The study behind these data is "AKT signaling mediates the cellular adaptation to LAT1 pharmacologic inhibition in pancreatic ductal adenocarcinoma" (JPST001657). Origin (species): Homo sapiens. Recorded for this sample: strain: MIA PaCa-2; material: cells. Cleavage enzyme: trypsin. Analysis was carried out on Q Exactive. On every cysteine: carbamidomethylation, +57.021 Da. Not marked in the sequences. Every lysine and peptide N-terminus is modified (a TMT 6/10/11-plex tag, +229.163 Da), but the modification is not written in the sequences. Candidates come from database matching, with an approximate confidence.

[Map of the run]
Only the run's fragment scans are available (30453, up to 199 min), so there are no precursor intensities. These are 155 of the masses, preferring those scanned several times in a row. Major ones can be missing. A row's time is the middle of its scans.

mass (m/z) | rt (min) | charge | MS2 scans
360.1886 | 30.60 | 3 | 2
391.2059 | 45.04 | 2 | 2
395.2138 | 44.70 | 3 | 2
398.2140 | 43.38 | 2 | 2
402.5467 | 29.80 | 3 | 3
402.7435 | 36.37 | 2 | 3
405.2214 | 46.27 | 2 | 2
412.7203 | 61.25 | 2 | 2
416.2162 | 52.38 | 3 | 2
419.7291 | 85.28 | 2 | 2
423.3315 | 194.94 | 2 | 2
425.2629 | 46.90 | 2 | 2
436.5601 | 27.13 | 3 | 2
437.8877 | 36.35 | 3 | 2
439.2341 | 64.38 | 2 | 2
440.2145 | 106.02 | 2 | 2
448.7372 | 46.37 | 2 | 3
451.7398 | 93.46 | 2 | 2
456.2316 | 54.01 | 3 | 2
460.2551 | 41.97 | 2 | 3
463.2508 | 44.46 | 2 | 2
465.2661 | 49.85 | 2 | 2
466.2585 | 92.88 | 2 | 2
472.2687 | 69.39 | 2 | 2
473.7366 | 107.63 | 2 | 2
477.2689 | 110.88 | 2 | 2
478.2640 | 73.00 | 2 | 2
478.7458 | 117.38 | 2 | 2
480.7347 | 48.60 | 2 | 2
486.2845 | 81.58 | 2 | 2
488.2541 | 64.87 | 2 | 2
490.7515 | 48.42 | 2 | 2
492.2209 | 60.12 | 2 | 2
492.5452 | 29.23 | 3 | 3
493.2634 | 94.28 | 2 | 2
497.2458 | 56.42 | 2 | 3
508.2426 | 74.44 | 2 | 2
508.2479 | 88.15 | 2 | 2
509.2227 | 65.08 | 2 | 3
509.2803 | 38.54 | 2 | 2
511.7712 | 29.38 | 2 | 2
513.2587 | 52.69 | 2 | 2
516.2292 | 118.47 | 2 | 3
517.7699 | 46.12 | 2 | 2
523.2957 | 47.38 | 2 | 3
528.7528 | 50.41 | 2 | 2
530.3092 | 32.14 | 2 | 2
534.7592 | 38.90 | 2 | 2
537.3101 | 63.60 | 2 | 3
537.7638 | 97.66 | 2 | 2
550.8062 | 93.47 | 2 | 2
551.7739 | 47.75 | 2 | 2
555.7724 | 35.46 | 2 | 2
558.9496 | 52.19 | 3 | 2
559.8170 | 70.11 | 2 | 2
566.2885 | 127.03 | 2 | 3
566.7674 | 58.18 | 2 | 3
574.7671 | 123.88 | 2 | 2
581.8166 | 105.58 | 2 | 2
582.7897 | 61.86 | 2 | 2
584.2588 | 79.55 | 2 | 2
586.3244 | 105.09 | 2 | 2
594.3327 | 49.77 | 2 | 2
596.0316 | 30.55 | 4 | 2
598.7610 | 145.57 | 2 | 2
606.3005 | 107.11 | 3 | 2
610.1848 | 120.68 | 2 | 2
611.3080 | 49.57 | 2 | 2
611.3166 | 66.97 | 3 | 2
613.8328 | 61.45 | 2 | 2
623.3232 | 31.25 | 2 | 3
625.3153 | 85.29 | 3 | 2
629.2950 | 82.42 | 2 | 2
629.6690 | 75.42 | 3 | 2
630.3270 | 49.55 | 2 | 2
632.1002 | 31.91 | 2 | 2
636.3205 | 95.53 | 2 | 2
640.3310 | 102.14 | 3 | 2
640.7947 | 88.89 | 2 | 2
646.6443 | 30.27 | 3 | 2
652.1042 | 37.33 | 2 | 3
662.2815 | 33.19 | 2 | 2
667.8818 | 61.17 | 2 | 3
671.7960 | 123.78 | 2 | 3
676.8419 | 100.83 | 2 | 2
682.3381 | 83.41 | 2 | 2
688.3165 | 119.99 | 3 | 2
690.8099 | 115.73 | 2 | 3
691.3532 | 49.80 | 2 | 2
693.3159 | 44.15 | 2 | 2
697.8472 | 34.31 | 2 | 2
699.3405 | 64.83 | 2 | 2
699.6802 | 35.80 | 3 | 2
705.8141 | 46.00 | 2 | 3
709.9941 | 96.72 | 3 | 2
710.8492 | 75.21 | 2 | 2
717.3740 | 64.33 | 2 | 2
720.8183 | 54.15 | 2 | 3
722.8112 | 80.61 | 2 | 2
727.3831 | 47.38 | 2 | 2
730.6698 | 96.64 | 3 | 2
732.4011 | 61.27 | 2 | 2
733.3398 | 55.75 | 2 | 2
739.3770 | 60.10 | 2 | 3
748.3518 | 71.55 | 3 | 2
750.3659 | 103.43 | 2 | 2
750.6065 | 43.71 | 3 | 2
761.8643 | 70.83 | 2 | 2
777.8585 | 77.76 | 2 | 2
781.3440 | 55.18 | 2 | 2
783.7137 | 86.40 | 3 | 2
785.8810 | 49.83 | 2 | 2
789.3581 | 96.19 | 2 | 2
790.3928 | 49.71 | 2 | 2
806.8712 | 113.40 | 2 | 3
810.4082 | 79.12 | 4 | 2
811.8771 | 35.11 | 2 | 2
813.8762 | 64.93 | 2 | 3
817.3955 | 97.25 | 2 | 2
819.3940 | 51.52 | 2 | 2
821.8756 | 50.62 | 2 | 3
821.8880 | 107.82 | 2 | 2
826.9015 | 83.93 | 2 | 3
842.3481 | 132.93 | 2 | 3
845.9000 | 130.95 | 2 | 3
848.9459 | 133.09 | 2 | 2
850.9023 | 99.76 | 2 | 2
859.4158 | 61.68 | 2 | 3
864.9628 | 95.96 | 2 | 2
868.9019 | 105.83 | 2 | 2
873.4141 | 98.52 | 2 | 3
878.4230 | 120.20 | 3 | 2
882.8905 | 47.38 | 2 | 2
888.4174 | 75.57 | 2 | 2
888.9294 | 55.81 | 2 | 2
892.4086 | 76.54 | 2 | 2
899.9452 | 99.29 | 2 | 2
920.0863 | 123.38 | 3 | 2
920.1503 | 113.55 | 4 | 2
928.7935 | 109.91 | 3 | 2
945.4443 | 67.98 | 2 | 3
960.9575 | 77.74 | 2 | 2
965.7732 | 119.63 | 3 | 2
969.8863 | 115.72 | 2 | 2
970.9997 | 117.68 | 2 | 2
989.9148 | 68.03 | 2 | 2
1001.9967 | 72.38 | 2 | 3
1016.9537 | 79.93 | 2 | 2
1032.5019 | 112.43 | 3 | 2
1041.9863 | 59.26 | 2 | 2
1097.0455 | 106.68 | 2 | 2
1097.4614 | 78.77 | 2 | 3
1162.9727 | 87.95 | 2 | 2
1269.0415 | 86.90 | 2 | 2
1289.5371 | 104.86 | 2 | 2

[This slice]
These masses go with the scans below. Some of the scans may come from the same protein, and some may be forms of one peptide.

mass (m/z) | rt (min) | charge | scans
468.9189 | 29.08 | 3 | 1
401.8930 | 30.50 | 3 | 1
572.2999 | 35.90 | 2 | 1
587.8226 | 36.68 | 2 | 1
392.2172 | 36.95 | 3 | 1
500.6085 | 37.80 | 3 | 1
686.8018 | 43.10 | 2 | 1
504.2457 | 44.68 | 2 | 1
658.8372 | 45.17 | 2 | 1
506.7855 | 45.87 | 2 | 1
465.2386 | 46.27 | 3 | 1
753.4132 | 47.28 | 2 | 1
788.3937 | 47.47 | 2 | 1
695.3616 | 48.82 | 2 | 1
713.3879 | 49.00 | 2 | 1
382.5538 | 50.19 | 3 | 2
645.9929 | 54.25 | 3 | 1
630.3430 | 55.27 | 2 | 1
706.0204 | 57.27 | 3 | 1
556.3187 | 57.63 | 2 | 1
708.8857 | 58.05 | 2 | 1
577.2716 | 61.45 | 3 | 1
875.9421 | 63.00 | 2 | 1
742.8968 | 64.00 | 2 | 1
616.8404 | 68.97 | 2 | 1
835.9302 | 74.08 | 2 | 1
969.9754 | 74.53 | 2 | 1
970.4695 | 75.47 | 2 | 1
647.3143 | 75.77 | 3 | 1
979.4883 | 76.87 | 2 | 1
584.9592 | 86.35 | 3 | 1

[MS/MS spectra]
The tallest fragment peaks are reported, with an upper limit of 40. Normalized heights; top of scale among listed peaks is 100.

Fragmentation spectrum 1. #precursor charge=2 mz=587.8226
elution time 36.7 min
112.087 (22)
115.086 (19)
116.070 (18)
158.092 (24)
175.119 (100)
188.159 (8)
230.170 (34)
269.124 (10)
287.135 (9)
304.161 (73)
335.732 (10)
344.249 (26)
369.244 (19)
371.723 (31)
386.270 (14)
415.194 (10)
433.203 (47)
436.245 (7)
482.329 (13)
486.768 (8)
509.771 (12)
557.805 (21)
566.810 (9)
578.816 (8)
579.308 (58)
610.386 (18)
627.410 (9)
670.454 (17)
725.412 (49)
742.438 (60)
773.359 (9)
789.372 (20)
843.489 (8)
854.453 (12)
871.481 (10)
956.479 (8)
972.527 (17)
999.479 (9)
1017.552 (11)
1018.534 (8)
Candidate sequences:
  RLQDEER 99%
Fragment annotation:
112.087 → immonium R-17
158.092 → y1-17
175.119 → y1
230.170 → whole tag
287.135 → y2-17
304.161 → y2
371.723 → b4^2
386.270 → b1
415.194 → y3-18
433.203 → y3
436.245 → b5^2
482.329 → b2-17
578.816 → precursor-18^2
579.308 → precursor-17^2
610.386 → b3-17
627.410 → b3
725.412 → b4-17
742.438 → b4
789.372 → y6
843.489 → a5
854.453 → b5-17
871.481 → b5

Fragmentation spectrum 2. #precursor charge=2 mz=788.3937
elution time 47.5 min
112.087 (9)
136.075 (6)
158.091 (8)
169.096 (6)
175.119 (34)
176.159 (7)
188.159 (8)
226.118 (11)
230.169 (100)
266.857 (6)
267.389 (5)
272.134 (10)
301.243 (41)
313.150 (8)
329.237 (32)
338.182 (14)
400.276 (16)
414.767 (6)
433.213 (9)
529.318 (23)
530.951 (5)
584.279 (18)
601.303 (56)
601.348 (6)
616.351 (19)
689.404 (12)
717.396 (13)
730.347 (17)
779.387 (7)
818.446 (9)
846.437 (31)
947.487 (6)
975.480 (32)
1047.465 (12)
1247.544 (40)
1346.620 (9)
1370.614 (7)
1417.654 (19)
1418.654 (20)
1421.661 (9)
Candidate sequences:
  VAESTEEPAGSNR 99%
Fragment annotation:
112.087 → immonium R-17
158.091 → y1-17
169.096 → int(PA)
175.119 → y1
226.118 → int(PAG)
230.169 → whole tag
272.134 → y2-17
301.243 → a1
313.150 → int(PAGS)
329.237 → b1
400.276 → b2
433.213 → y4
529.318 → b3
584.279 → y6-17
601.303 → y6
616.351 → b4
689.404 → a5
717.396 → b5
730.347 → y7
779.387 → precursor-18^2
818.446 → a6
846.437 → b6
947.487 → a7
975.480 → b7
1047.465 → y10
1247.544 → y12

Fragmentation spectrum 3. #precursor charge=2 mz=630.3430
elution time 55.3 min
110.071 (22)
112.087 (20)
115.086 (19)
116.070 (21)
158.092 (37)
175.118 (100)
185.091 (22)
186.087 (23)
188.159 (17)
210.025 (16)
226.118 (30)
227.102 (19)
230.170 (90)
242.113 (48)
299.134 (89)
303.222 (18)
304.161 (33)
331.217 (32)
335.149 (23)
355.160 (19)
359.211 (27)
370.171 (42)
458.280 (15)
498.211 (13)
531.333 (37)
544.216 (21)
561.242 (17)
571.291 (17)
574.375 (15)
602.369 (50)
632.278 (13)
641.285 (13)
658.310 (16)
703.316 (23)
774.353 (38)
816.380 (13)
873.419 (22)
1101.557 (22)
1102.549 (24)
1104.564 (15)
Candidate sequences:
  TLSAPQEER 99%
Fragment annotation:
112.087 → immonium R-17
158.092 → y1-17
175.118 → y1
230.170 → whole tag
303.222 → a1
304.161 → y2
331.217 → b1
355.160 → int(PQE)
531.333 → b3
574.375 → a4
602.369 → b4
641.285 → y5-17
658.310 → y5
816.380 → y7

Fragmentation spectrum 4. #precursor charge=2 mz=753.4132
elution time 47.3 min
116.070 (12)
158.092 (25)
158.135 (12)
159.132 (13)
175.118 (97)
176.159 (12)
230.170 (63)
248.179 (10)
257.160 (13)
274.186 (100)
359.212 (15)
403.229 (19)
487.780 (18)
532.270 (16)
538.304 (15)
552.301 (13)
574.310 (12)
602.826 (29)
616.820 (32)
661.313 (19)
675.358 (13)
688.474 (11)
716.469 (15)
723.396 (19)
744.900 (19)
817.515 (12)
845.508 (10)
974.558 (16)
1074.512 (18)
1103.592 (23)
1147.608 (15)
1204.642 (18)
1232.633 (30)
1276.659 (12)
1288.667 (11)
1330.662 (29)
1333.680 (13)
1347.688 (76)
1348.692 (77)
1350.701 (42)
Candidate sequences:
  EKEEEEVR 99%
Fragment annotation:
158.092 → y1-17
175.118 → y1
230.170 → whole tag
257.160 → y2-17
274.186 → y2
359.212 → b1
403.229 → y3
487.780 → b4^2
532.270 → y4
552.301 → b5^2
574.310 → y7^2
616.820 → b6^2
661.313 → y5
688.474 → a2
716.469 → b2
744.900 → precursor-17^2
817.515 → a3
845.508 → b3
974.558 → b4
1103.592 → b5
1147.608 → y7
1204.642 → a6
1232.633 → b6

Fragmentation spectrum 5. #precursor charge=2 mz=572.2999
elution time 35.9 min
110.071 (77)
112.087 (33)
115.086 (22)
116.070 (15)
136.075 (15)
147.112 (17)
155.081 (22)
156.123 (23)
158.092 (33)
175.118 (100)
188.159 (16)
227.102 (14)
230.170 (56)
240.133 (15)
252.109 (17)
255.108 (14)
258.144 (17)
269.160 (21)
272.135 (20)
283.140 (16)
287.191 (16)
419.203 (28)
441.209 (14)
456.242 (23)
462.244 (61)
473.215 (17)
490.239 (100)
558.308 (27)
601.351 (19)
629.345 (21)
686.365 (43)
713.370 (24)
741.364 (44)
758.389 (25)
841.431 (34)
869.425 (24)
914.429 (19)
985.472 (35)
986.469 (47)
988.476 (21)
Candidate sequences:
  GPSSAGPGER 99%
Fragment annotation:
112.087 → immonium R-17
158.092 → y1-17
175.118 → y1
230.170 → whole tag
283.140 → int(AGPG)
287.191 → b1
441.209 → y4-17
558.308 → b4
601.351 → a5
629.345 → b5
686.365 → b6

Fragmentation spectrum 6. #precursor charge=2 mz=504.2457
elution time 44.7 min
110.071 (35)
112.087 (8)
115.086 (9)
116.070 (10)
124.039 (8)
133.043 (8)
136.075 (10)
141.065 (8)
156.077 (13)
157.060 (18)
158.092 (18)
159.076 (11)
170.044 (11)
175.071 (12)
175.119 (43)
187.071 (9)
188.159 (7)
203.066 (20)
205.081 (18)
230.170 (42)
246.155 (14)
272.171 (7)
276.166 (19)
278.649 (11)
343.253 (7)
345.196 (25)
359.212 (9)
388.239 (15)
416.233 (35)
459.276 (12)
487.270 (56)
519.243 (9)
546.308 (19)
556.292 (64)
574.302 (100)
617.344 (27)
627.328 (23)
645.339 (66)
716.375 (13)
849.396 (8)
Candidate sequences:
  DAASAASDA 99%
Fragment annotation:
141.065 → int(AS-18)
159.076 → int(AS)
175.071 → int(SD-28)
187.071 → y2-18
203.066 → int(SD)
205.081 → y2
230.170 → whole tag
345.196 → b1
388.239 → a2
416.233 → b2
459.276 → a3
487.270 → b3
546.308 → a4
556.292 → b4-18
574.302 → b4
617.344 → a5
627.328 → b5-18
645.339 → b5
716.375 → b6

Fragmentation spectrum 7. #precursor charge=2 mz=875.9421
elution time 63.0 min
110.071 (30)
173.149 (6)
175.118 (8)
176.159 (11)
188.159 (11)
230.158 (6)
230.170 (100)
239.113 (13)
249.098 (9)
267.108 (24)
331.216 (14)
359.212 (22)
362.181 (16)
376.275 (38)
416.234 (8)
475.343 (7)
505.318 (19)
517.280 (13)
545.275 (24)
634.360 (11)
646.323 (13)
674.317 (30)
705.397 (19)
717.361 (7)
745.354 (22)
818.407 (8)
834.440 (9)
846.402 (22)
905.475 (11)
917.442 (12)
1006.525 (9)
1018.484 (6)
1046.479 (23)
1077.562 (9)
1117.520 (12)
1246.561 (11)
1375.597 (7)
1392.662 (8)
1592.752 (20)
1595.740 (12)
Candidate sequences:
  EGEEATAEAEEK 99%
Fragment annotation:
230.170 → whole tag
331.216 → a1
359.212 → b1
376.275 → y1
416.234 → b2
505.318 → y2
517.280 → a3
545.275 → b3
634.360 → y3
646.323 → a4
674.317 → b4
705.397 → y4
717.361 → a5
745.354 → b5
818.407 → a6
834.440 → y5
846.402 → b6
905.475 → y6
917.442 → b7
1006.525 → y7
1018.484 → a8
1046.479 → b8
1077.562 → y8
1117.520 → b9
1246.561 → b10
1375.597 → b11
1392.662 → y11

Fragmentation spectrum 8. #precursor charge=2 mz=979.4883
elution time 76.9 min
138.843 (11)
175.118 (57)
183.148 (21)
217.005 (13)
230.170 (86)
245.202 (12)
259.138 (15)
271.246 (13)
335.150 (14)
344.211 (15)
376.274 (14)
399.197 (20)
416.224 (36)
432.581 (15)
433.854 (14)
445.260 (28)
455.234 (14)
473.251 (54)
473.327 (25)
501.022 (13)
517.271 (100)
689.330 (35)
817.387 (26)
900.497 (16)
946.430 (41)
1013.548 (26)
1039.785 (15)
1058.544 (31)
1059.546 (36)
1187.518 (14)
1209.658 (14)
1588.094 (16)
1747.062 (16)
Candidate sequences:
  NESEQEPLLGDTPGSR 99%
Fragment annotation:
175.118 → y1
230.170 → whole tag
344.211 → b1
399.197 → y4-17
416.224 → y4
445.260 → a2
473.251 → b2
517.271 → y5
689.330 → b4
817.387 → b5
946.430 → b6

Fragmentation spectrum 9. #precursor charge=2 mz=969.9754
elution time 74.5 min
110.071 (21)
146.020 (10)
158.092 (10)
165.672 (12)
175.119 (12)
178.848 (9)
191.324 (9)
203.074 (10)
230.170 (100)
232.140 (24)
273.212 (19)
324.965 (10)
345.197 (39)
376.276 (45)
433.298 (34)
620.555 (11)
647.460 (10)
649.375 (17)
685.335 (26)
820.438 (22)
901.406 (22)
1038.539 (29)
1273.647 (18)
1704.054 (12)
Candidate sequences:
  DGPGETDAFGNSEGK 99%
Fragment annotation:
230.170 → whole tag
345.197 → b1
376.276 → y1
433.298 → y2
649.375 → y4
685.335 → b5
820.438 → y6
901.406 → b7
1038.539 → y8

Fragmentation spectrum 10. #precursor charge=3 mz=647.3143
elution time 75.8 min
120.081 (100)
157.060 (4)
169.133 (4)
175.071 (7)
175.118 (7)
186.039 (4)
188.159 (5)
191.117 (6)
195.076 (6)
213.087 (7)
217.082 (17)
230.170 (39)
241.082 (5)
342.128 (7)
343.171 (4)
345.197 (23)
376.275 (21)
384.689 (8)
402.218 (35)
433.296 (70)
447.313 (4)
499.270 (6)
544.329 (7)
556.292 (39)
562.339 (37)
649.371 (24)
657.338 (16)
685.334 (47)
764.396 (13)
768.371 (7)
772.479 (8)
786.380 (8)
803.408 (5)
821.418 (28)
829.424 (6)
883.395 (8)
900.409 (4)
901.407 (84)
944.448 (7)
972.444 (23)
Compared with scan 9, the neutral mass is about 0.98 Da heavier. Shared peaks include scan 9's b1, b5, b7, y1, y2 and y4. Shifted by that mass: that scan's y6 to 821.418.
Candidate sequences:
  DGPGETDAFGN[Deamidated]SEGK 99%
Fragment annotation:
120.081 → immonium F
217.082 → int(TD)
230.170 → whole tag
345.197 → b1
376.275 → y1
402.218 → b2
433.296 → y2
499.270 → b3
544.329 → y3-18
556.292 → b4
562.339 → y3
649.371 → y4
657.338 → a5
685.334 → b5
764.396 → y5
768.371 → b6-18
786.380 → b6
803.408 → y6-18
821.418 → y6
883.395 → b7-18
901.407 → b7
944.448 → a8
972.444 → b8

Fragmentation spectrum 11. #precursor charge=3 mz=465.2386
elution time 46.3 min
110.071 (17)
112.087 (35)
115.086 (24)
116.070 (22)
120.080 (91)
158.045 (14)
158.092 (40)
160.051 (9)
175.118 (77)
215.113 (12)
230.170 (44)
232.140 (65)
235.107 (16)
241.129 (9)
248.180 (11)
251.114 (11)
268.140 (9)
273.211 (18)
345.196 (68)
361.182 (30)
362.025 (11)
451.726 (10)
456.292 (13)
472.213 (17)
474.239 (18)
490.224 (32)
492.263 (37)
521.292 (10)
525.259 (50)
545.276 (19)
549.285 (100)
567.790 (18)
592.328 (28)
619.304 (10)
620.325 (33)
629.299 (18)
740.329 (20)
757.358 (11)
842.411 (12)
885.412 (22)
Candidate sequences:
  DFGAQREEGR 99%
Fragment annotation:
112.087 → immonium R-17
120.080 → immonium F
158.092 → y1-17
175.118 → y1
215.113 → y2-17
230.170 → whole tag
232.140 → y2
345.196 → b1
361.182 → y3
451.726 → y8^2
472.213 → y4-18
490.224 → y4
492.263 → b2
521.292 → a3
525.259 → y9^2
549.285 → b3
592.328 → a4
620.325 → b4
629.299 → y5-17
757.358 → y6-17
885.412 → y8-17

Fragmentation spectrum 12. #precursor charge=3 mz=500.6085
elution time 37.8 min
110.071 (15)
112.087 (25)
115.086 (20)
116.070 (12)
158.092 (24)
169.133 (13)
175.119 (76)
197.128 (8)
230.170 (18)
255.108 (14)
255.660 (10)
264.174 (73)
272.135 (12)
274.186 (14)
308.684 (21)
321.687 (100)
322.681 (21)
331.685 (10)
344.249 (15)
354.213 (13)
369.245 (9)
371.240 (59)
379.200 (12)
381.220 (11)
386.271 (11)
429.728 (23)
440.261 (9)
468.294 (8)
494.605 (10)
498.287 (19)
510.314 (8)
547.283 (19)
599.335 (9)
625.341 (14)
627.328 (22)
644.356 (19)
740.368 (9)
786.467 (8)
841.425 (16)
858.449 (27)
Candidate sequences:
  REEVN[Deamidated]DRPVR 99%
Fragment annotation:
112.087 → immonium R-17
158.092 → y1-17
169.133 → int(PV-28)
175.119 → y1
197.128 → int(PV)
230.170 → whole tag
255.660 → y4-17^2
264.174 → y4^2
272.135 → int(DR)
274.186 → y2
321.687 → y5^2
322.681 → b3^2
354.213 → y3-17
371.240 → y3
379.200 → y6^2
386.271 → b1
429.728 → b5^2
494.605 → precursor-18^3
498.287 → b2-17
510.314 → y4-17
625.341 → y5-17
627.328 → b3-17
644.356 → b3
740.368 → y6-17
841.425 → b5-17
858.449 → b5

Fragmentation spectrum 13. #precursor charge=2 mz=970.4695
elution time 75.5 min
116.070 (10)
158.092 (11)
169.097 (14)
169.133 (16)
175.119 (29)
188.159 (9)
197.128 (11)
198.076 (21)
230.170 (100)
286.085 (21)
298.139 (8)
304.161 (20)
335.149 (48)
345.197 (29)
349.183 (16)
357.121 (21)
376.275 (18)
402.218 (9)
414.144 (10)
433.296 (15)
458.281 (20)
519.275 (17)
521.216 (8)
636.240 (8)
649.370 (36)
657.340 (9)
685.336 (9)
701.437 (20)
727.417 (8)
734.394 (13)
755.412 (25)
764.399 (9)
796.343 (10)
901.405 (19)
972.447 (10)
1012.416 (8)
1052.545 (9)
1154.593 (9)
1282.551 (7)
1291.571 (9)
The same neutral mass as scan 10, at another charge and at about the same time. Shared peaks include scan 10's b2, b5, b7, b8, y1, y2, y4 and y5.
Candidate sequences:
  DGPGETDAFGN[Deamidated]SEGK 99%
Fragment annotation:
230.170 → whole tag
345.197 → b1
376.275 → y1
402.218 → b2
433.296 → y2
649.370 → y4
657.340 → a5
685.336 → b5
764.399 → y5
901.405 → b7
972.447 → b8
1291.571 → b11

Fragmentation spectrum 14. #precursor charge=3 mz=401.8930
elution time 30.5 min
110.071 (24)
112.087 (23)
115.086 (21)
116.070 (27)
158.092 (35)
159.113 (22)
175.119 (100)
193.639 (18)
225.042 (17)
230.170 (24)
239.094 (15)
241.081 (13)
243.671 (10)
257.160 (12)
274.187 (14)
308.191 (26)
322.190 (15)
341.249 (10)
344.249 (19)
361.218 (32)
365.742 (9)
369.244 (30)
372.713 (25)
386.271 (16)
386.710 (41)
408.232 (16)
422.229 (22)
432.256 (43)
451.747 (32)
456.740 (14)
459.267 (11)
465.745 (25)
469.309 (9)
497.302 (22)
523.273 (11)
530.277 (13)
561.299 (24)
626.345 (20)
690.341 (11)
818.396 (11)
Candidate sequences:
  RQEEASVR 99%
Fragment annotation:
112.087 → immonium R-17
158.092 → y1-17
175.119 → y1
193.639 → b1^2
230.170 → whole tag
257.160 → y2-17
274.187 → y2
322.190 → b3^2
361.218 → y3
386.271 → b1
386.710 → b4^2
422.229 → b5^2
432.256 → y4
456.740 → b6-18^2
465.745 → b6^2
497.302 → b2-17
561.299 → y5
626.345 → b3-17
690.341 → y6
818.396 → y7

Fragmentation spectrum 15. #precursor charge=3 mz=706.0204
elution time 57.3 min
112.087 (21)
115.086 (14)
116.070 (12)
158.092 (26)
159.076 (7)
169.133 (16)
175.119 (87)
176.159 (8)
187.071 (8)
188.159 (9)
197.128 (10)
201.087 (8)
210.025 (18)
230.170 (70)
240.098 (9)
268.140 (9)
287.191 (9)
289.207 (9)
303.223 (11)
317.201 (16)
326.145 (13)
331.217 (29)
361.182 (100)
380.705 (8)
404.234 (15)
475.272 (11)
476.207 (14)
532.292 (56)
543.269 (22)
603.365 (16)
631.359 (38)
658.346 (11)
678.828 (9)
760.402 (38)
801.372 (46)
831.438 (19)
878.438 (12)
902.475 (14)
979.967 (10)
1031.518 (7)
Candidate sequences:
  SSAGVEAAEQRPVEDGER 99%
Fragment annotation:
112.087 → immonium R-17
158.092 → y1-17
159.076 → int(SA)
169.133 → int(PV-28)
175.119 → y1
187.071 → int(GE)
197.128 → int(PV)
201.087 → int(EA)
230.170 → whole tag
289.207 → a1
317.201 → b1
361.182 → y3
404.234 → b2
475.272 → b3
476.207 → y4
532.292 → b4
543.269 → y9^2
603.365 → a5
631.359 → b5
658.346 → b11^2
678.828 → y12^2
760.402 → b6
801.372 → y7
831.438 → b7
878.438 → b15^2
902.475 → b8
1031.518 → b9

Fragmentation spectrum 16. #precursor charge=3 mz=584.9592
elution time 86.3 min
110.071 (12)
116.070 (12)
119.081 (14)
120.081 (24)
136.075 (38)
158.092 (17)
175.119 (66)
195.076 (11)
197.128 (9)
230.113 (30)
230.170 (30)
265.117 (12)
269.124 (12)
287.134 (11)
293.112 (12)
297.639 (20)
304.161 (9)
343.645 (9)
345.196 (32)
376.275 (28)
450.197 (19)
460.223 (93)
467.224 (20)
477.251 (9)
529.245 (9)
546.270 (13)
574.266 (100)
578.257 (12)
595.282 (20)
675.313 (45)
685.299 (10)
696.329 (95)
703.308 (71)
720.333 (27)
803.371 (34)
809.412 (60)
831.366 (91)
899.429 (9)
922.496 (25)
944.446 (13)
Candidate sequences:
  DDNEQLITQYER 99%
Fragment annotation:
136.075 → immonium Y
158.092 → y1-17
175.119 → y1
230.113 → int(TQ)
230.170 → whole tag
265.117 → int(YE-28)
287.134 → y2-17
293.112 → int(YE)
304.161 → y2
345.196 → b1
450.197 → y3-17
460.223 → b2
467.224 → y3
546.270 → a3
574.266 → b3
578.257 → y4-17
595.282 → y4
675.313 → a4
685.299 → b4-18
696.329 → y5
703.308 → b4
803.371 → a5
809.412 → y6
831.366 → b5
922.496 → y7
944.446 → b6

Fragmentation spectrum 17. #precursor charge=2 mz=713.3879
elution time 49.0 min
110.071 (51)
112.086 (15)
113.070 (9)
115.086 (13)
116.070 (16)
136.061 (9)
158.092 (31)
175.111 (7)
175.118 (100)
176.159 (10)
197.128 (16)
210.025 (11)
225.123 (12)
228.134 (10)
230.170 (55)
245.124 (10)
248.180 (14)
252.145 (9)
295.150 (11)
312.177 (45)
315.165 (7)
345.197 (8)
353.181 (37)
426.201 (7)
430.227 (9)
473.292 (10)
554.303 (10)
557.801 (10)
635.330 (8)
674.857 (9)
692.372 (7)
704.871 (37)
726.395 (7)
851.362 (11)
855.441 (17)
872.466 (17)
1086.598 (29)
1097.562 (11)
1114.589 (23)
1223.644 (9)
Candidate sequences:
  ERVEELEHR 90%
Fragment annotation:
110.071 → immonium H
112.086 → immonium R-17
158.092 → y1-17
175.118 → y1
230.170 → whole tag
295.150 → y2-17
312.177 → y2
554.303 → y4
557.801 → b7^2
704.871 → precursor-17^2
726.395 → b4-17
855.441 → b5-17
872.466 → b5
1086.598 → a7
1097.562 → b7-17
1114.589 → b7

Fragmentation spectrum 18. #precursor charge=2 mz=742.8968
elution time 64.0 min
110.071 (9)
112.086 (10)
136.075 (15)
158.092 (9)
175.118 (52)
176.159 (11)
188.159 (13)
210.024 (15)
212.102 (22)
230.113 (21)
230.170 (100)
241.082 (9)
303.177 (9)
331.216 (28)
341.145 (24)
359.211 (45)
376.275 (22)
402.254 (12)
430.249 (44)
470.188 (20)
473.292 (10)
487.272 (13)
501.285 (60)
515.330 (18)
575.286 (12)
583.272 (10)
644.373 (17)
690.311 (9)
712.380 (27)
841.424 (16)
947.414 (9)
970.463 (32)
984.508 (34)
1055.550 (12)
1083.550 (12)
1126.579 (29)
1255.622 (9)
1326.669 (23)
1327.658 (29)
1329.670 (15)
Candidate sequences:
  EAAPNEELVQR 99%
Fragment annotation:
112.086 → immonium R-17
158.092 → y1-17
175.118 → y1
212.102 → int(PN)
230.170 → whole tag
303.177 → y2
331.216 → a1
341.145 → int(PNE)
359.211 → b1
430.249 → b2
470.188 → int(PNEE)
473.292 → a3
501.285 → b3
515.330 → y4
583.272 → int(PNEEL)
644.373 → y5
712.380 → b5
841.424 → b6
970.463 → b7
984.508 → y8
1055.550 → y9
1083.550 → b8
1126.579 → y10

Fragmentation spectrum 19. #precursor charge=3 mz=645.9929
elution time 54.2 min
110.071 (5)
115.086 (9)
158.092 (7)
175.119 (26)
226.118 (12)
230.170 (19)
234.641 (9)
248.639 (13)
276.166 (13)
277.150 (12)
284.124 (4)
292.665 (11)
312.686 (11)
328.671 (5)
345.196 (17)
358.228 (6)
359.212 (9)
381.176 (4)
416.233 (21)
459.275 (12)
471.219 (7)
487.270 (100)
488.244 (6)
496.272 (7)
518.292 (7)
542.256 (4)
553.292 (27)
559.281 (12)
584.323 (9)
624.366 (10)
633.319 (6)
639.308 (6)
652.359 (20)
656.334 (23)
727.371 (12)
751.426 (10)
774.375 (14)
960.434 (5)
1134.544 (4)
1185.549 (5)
Candidate sequences:
  EHGVVPQADNATPSER 98%
Fragment annotation:
110.071 → immonium H
158.092 → y1-17
175.119 → y1
230.170 → whole tag
248.639 → b2^2
277.150 → b3^2
359.212 → b1
471.219 → y4-17
488.244 → y4
496.272 → b2
553.292 → b3
624.366 → a4
652.359 → b4
751.426 → b5
774.375 → y7
960.434 → y9
1185.549 → y11

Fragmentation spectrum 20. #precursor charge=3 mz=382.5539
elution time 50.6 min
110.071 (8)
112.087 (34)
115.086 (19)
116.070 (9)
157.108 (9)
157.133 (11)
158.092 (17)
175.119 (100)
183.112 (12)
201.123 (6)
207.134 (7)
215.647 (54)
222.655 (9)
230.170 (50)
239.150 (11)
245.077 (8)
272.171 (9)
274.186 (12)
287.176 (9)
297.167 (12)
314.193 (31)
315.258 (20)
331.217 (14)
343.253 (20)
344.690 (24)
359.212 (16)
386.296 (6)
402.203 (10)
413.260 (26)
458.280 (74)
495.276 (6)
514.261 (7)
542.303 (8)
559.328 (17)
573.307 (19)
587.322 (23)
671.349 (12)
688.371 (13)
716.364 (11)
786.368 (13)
Candidate sequences:
  IDEEVRR 99%
Fragment annotation:
112.087 → immonium R-17
157.108 → y1-18
158.092 → y1-17
175.119 → y1
207.134 → y3-17^2
215.647 → y3^2
230.170 → whole tag
245.077 → int(DE)
314.193 → y2-17
315.258 → a1
331.217 → y2
343.253 → b1
344.690 → y5^2
402.203 → y6^2
413.260 → y3-17
458.280 → b2
514.261 → int(EEVR)
542.303 → y4-17
559.328 → y4
587.322 → b3
671.349 → y5-17
688.371 → y5
716.364 → b4
786.368 → y6-17

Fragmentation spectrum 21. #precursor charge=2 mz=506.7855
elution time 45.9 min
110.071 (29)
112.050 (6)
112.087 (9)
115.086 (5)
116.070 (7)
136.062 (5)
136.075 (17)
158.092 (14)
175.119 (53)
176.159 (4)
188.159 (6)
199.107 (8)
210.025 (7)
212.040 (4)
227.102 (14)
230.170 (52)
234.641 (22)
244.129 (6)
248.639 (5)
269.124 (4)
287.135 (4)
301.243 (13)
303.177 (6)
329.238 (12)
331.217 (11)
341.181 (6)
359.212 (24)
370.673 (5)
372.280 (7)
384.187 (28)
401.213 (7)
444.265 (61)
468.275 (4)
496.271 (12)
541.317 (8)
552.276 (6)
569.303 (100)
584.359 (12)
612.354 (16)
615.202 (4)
Candidate sequences:
  VDPAPER 98%
Fragment annotation:
112.087 → immonium R-17
158.092 → y1-17
175.119 → y1
199.107 → int(PE-28)
227.102 → int(PE)
230.170 → whole tag
287.135 → y2-17
301.243 → a1
329.238 → b1
384.187 → y3-17
401.213 → y3
444.265 → b2
541.317 → b3
552.276 → y5-17
569.303 → y5
584.359 → a4
612.354 → b4

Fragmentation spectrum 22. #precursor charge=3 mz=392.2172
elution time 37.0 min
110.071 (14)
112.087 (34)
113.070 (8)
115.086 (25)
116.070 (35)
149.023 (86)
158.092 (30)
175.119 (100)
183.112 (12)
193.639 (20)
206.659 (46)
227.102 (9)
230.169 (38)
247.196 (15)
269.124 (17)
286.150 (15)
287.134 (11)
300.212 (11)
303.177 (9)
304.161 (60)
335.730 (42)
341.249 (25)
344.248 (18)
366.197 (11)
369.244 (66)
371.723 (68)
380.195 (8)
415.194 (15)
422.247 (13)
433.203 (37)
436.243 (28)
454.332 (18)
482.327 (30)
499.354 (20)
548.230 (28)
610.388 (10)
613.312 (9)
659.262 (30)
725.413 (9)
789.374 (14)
The same neutral mass as scan 1, at another charge and at about the same time. Shared peaks include scan 1's b4^2, b5^2, y1, y2, y3 and y6.
Candidate sequences:
  RLQDEER 99%
Fragment annotation:
112.087 → immonium R-17
158.092 → y1-17
175.119 → y1
193.639 → b1^2
230.169 → whole tag
286.150 → y2-18
287.134 → y2-17
304.161 → y2
371.723 → b4^2
415.194 → y3-18
433.203 → y3
436.243 → b5^2
482.327 → b2-17
499.354 → b2
548.230 → y4
610.388 → b3-17
659.262 → y5-17
725.413 → b4-17
789.374 → y6

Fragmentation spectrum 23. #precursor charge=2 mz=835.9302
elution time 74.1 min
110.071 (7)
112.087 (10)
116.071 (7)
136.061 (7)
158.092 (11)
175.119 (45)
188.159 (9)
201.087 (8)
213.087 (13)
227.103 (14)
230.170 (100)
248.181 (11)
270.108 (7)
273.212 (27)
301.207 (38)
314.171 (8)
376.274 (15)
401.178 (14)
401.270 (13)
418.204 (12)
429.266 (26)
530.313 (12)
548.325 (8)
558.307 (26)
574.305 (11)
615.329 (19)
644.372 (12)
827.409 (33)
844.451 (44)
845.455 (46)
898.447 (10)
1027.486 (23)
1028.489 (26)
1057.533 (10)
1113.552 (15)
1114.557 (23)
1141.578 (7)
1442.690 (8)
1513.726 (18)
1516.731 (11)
Candidate sequences:
  AQEGPDAEIIGGER 99%
Fragment annotation:
112.087 → immonium R-17
158.092 → y1-17
175.119 → y1
201.087 → int(AE)
213.087 → int(PD)
230.170 → whole tag
270.108 → int(GPD)
273.212 → a1
301.207 → b1
314.171 → int(AEI)
401.178 → y4-17
401.270 → a2
418.204 → y4
429.266 → b2
530.313 → a3
558.307 → b3
615.329 → b4
644.372 → y6
827.409 → b6
844.451 → y8
845.455 → y8+i
898.447 → b7
1027.486 → b8
1028.489 → b8+i
1113.552 → y11

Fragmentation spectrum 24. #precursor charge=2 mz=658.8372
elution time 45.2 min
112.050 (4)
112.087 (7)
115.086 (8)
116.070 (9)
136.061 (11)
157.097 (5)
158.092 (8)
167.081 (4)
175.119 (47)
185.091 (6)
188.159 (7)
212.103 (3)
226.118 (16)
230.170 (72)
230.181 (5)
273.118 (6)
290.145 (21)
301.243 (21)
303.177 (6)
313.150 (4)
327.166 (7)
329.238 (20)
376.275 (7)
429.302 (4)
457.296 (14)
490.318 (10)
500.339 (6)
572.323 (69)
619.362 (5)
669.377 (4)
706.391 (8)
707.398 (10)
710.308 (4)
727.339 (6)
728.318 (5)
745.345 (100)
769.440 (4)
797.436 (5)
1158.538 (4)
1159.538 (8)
Candidate sequences:
  VQDPQTEDR 99%
Fragment annotation:
112.087 → immonium R-17
158.092 → y1-17
175.119 → y1
226.118 → int(PQ)
230.170 → whole tag
273.118 → y2-17
290.145 → y2
301.243 → a1
327.166 → int(PQT)
329.238 → b1
429.302 → a2
457.296 → b2
572.323 → b3
669.377 → b4
727.339 → y6-18
728.318 → y6-17
745.345 → y6
769.440 → a5
797.436 → b5

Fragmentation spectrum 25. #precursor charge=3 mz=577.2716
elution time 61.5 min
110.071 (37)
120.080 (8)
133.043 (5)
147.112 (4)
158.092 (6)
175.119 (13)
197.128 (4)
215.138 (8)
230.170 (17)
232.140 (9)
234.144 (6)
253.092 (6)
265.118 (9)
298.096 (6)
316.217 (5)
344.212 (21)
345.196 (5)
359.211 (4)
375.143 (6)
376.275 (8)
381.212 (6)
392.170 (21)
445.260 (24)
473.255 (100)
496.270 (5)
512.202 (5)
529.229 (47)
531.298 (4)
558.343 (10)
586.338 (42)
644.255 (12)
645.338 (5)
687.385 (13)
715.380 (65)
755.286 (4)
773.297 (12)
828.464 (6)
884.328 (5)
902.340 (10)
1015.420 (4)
Candidate sequences:
  NEIEIEEDHCGR 99%
Fragment annotation:
110.071 → immonium H
133.043 → immonium C(cam)
158.092 → y1-17
175.119 → y1
230.170 → whole tag
232.140 → y2
253.092 → int(DH)
265.118 → y4^2
298.096 → int(HC)
316.217 → a1
344.212 → b1
375.143 → y3-17
392.170 → y3
445.260 → a2
473.255 → b2
512.202 → y4-17
529.229 → y4
558.343 → a3
586.338 → b3
644.255 → y5
687.385 → a4
715.380 → b4
755.286 → y6-18
773.297 → y6
828.464 → b5
884.328 → y7-18
902.340 → y7
1015.420 → y8

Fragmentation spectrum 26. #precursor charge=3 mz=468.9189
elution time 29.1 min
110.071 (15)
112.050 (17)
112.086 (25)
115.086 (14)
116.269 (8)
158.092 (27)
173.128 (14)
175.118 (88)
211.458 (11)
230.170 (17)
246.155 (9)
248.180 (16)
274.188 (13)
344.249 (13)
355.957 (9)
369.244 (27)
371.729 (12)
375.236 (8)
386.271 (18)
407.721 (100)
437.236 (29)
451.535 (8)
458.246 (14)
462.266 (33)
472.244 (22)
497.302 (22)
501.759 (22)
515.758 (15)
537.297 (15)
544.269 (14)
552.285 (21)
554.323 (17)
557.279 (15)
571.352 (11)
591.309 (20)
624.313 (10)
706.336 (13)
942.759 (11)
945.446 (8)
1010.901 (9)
Candidate sequences:
  RQGQDESTVR 99%
Fragment annotation:
112.086 → immonium R-17
158.092 → y1-17
175.118 → y1
230.170 → whole tag
274.188 → y2
375.236 → y3
386.271 → b1
407.721 → b5^2
462.266 → y4
472.244 → b6^2
497.302 → b2-17
515.758 → b7^2
554.323 → b3-17
557.279 → b8-18^2
571.352 → b3
591.309 → y5
706.336 → y6

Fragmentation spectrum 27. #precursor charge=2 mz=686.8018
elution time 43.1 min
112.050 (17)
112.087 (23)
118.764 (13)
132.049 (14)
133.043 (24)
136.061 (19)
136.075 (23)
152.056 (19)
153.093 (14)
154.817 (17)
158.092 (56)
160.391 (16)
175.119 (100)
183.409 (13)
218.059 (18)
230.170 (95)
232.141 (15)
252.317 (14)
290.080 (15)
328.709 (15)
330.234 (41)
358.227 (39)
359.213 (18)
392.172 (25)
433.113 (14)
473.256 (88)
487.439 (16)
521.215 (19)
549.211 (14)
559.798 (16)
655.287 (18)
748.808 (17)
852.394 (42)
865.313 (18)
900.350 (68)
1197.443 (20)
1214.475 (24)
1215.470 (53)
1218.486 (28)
Candidate sequences:
  QDYSEECGR 99%
Fragment annotation:
112.087 → immonium R-17
133.043 → immonium C(cam)
136.075 → immonium Y
158.092 → y1-17
175.119 → y1
218.059 → int(CG)
230.170 → whole tag
232.141 → y2
290.080 → int(EC)
330.234 → a1
358.227 → b1
392.172 → y3
473.256 → b2
521.215 → y4
852.394 → b5
900.350 → y7

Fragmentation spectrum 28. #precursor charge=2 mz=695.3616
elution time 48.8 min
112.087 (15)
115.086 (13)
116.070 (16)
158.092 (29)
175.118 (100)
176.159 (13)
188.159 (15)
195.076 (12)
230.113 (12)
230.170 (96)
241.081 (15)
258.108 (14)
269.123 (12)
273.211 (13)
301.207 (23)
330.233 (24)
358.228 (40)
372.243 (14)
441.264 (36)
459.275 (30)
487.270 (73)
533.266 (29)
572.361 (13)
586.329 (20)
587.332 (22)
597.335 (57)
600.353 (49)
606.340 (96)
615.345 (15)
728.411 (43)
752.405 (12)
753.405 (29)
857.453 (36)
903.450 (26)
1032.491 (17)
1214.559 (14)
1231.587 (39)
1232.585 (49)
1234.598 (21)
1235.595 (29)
Candidate sequences:
  QELQETQER 99%
Fragment annotation:
112.087 → immonium R-17
158.092 → y1-17
175.118 → y1
230.113 → int(TQ)
230.170 → whole tag
258.108 → int(QE)
330.233 → a1
358.228 → b1
459.275 → a2
487.270 → b2
533.266 → y4
572.361 → a3
600.353 → b3
728.411 → b4
857.453 → b5
903.450 → y7
1032.491 → y8

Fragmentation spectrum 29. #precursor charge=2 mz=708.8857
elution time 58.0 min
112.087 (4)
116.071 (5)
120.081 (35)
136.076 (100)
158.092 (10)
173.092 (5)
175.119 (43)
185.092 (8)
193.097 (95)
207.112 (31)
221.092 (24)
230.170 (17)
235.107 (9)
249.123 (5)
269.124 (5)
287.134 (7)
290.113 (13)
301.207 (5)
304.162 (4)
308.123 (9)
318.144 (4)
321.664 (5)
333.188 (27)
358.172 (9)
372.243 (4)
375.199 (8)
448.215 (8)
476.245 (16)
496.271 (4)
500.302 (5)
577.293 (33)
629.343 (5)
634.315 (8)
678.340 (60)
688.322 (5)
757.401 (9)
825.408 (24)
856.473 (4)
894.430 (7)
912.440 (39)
Candidate sequences:
  AAQEQVLN[Deamidated]ASR 99%
Fragment annotation:
112.087 → immonium R-17
158.092 → y1-17
175.119 → y1
230.170 → whole tag
301.207 → b1
333.188 → y3
372.243 → b2
448.215 → y4
500.302 → b3
629.343 → b4
757.401 → b5
856.473 → b6

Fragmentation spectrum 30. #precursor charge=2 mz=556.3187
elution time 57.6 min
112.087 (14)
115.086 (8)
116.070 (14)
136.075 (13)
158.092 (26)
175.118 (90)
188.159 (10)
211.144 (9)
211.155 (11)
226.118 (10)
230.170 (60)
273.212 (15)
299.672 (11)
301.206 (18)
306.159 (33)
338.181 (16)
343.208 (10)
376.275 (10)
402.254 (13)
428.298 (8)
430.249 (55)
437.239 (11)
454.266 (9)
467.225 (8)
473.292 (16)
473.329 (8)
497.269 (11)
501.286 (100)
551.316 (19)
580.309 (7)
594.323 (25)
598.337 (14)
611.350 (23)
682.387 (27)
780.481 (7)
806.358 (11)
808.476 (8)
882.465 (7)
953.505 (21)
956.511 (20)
Candidate sequences:
  AEAPPLER 99%
Fragment annotation:
112.087 → immonium R-17
158.092 → y1-17
175.118 → y1
211.144 → int(PL)
230.170 → whole tag
273.212 → a1
301.206 → b1
402.254 → a2
430.249 → b2
437.239 → int(PPLE)
473.292 → a3
497.269 → y4-17
501.286 → b3
594.323 → y5-17
598.337 → b4
611.350 → y5
682.387 → y6
780.481 → a6
808.476 → b6

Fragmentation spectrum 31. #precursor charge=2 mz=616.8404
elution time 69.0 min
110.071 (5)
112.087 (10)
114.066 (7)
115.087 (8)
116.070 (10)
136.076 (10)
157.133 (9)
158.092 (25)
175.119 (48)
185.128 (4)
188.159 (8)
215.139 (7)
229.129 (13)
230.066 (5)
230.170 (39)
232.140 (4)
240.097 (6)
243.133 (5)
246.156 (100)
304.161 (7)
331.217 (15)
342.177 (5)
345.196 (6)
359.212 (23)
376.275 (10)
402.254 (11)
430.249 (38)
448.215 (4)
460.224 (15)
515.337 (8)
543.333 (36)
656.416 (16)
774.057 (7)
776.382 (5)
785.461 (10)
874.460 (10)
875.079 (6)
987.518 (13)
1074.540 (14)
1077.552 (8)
Candidate sequences:
  EAILESDAR 99%
Fragment annotation:
112.087 → immonium R-17
157.133 → int(AI-28)
158.092 → y1-17
175.119 → y1
185.128 → int(AI)
215.139 → int(LE-28)
229.129 → y2-17
230.170 → whole tag
243.133 → int(LE)
246.156 → y2
331.217 → a1
359.212 → b1
402.254 → a2
430.249 → b2
448.215 → y4
515.337 → a3
543.333 → b3
656.416 → b4
785.461 → b5
874.460 → y8
987.518 → b7

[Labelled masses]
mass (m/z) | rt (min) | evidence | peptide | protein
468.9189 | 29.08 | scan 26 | RQGQDESTVR | TSEN2
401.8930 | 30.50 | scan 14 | RQEEASVR | PPP1R18
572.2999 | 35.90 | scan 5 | GPSSAGPGER | ZNF316
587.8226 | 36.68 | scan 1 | RLQDEER | PRRC2C (or a close relative)
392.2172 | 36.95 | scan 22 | RLQDEER | PRRC2C (or a close relative)
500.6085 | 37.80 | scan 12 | REEVN[Deamidated]DRPVR | PRRC2C
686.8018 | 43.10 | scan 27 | QDYSEECGR | PPP1R18
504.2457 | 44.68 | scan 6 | DAASAASDA | URB1
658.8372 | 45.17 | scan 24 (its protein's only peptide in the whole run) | VQDPQTEDR | FZR1 (rests on one peptide)
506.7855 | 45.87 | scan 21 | VDPAPER | ZNF316
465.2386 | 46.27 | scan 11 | DFGAQREEGR | NOP2
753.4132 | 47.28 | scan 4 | EKEEEEVR | DNAJC2
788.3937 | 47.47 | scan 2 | VAESTEEPAGSNR | HERPUD1
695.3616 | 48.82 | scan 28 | QELQETQER | GOLGA2
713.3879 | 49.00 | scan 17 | ERVEELEHR | GOLGA2
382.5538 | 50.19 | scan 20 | IDEEVRR | MRE11
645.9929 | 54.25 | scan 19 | EHGVVPQADNATPSER | DNAJC2
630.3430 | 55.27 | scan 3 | TLSAPQEER | PRRC2C
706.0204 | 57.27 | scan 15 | SSAGVEAAEQRPVEDGER | PPP1R18
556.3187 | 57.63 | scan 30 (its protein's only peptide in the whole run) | AEAPPLER | PRKRA (rests on one peptide)
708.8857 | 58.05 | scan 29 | AAQEQVLN[Deamidated]ASR | DNAJC2
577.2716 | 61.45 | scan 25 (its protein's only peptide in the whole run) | NEIEIEEDHCGR | KIF23 (rests on one peptide)
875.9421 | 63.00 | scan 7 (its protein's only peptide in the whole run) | EGEEATAEAEEK | FLII (rests on one peptide)
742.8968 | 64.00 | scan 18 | EAAPNEELVQR | TSEN2
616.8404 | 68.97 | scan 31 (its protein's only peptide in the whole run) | EAILESDAR | TTC21B (rests on one peptide)
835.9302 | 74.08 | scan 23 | AQEGPDAEIIGGER | URB1
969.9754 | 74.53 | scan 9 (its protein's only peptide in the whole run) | DGPGETDAFGNSEGK | GLS (rests on one peptide)
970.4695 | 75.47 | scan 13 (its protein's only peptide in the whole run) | DGPGETDAFGN[Deamidated]SEGK | GLS (rests on one peptide)
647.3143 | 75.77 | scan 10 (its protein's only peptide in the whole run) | DGPGETDAFGN[Deamidated]SEGK | GLS (rests on one peptide)
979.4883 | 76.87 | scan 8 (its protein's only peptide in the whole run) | NESEQEPLLGDTPGSR | MFSD8 (rests on one peptide)
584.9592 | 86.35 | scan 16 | DDNEQLITQYER | SPAG9

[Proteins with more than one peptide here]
- Scans 1, 3, 12 and 22: 3 peptides of Protein PRRC2C (PRRC2C, Q9Y520). These scans cover residues 903-911, 1002-1011 and 1692-1698 of its 2896 residues. 1 of the peptides could also come from a close relative.
- Scans 4, 19 and 29: 3 peptides of DnaJ homolog subfamily C member 2 (DNAJC2, Q99543). These scans cover residues 325-332, 528-543 and 608-618 of its 621 residues.
- Scans 5 and 21: 2 peptides of Zinc finger protein 316 (ZNF316, A6NFI3). These scans cover residues 570-576 and 962-971 of its 1004 residues.
- Scans 6 and 23: 2 peptides of Nucleolar pre-ribosomal-associated protein 1 (URB1, O60287). These scans cover residues 622-635 and 2263-2271 of its 2271 residues.
- Scans 14, 15 and 27: 3 peptides of Phostensin (PPP1R18, Q6NYC8). These scans cover residues 16-23, 270-278 and 307-324 of its 613 residues.
- Scans 17 and 28: 2 peptides of Golgin subfamily A member 2 (GOLGA2, Q08379). These scans cover residues 666-674 and 824-832 of its 1002 residues.
- Scans 18 and 26: 2 peptides of tRNA-splicing endonuclease subunit Sen2 (TSEN2, Q8NCE0). These scans cover residues 117-126 and 271-281 of its 465 residues.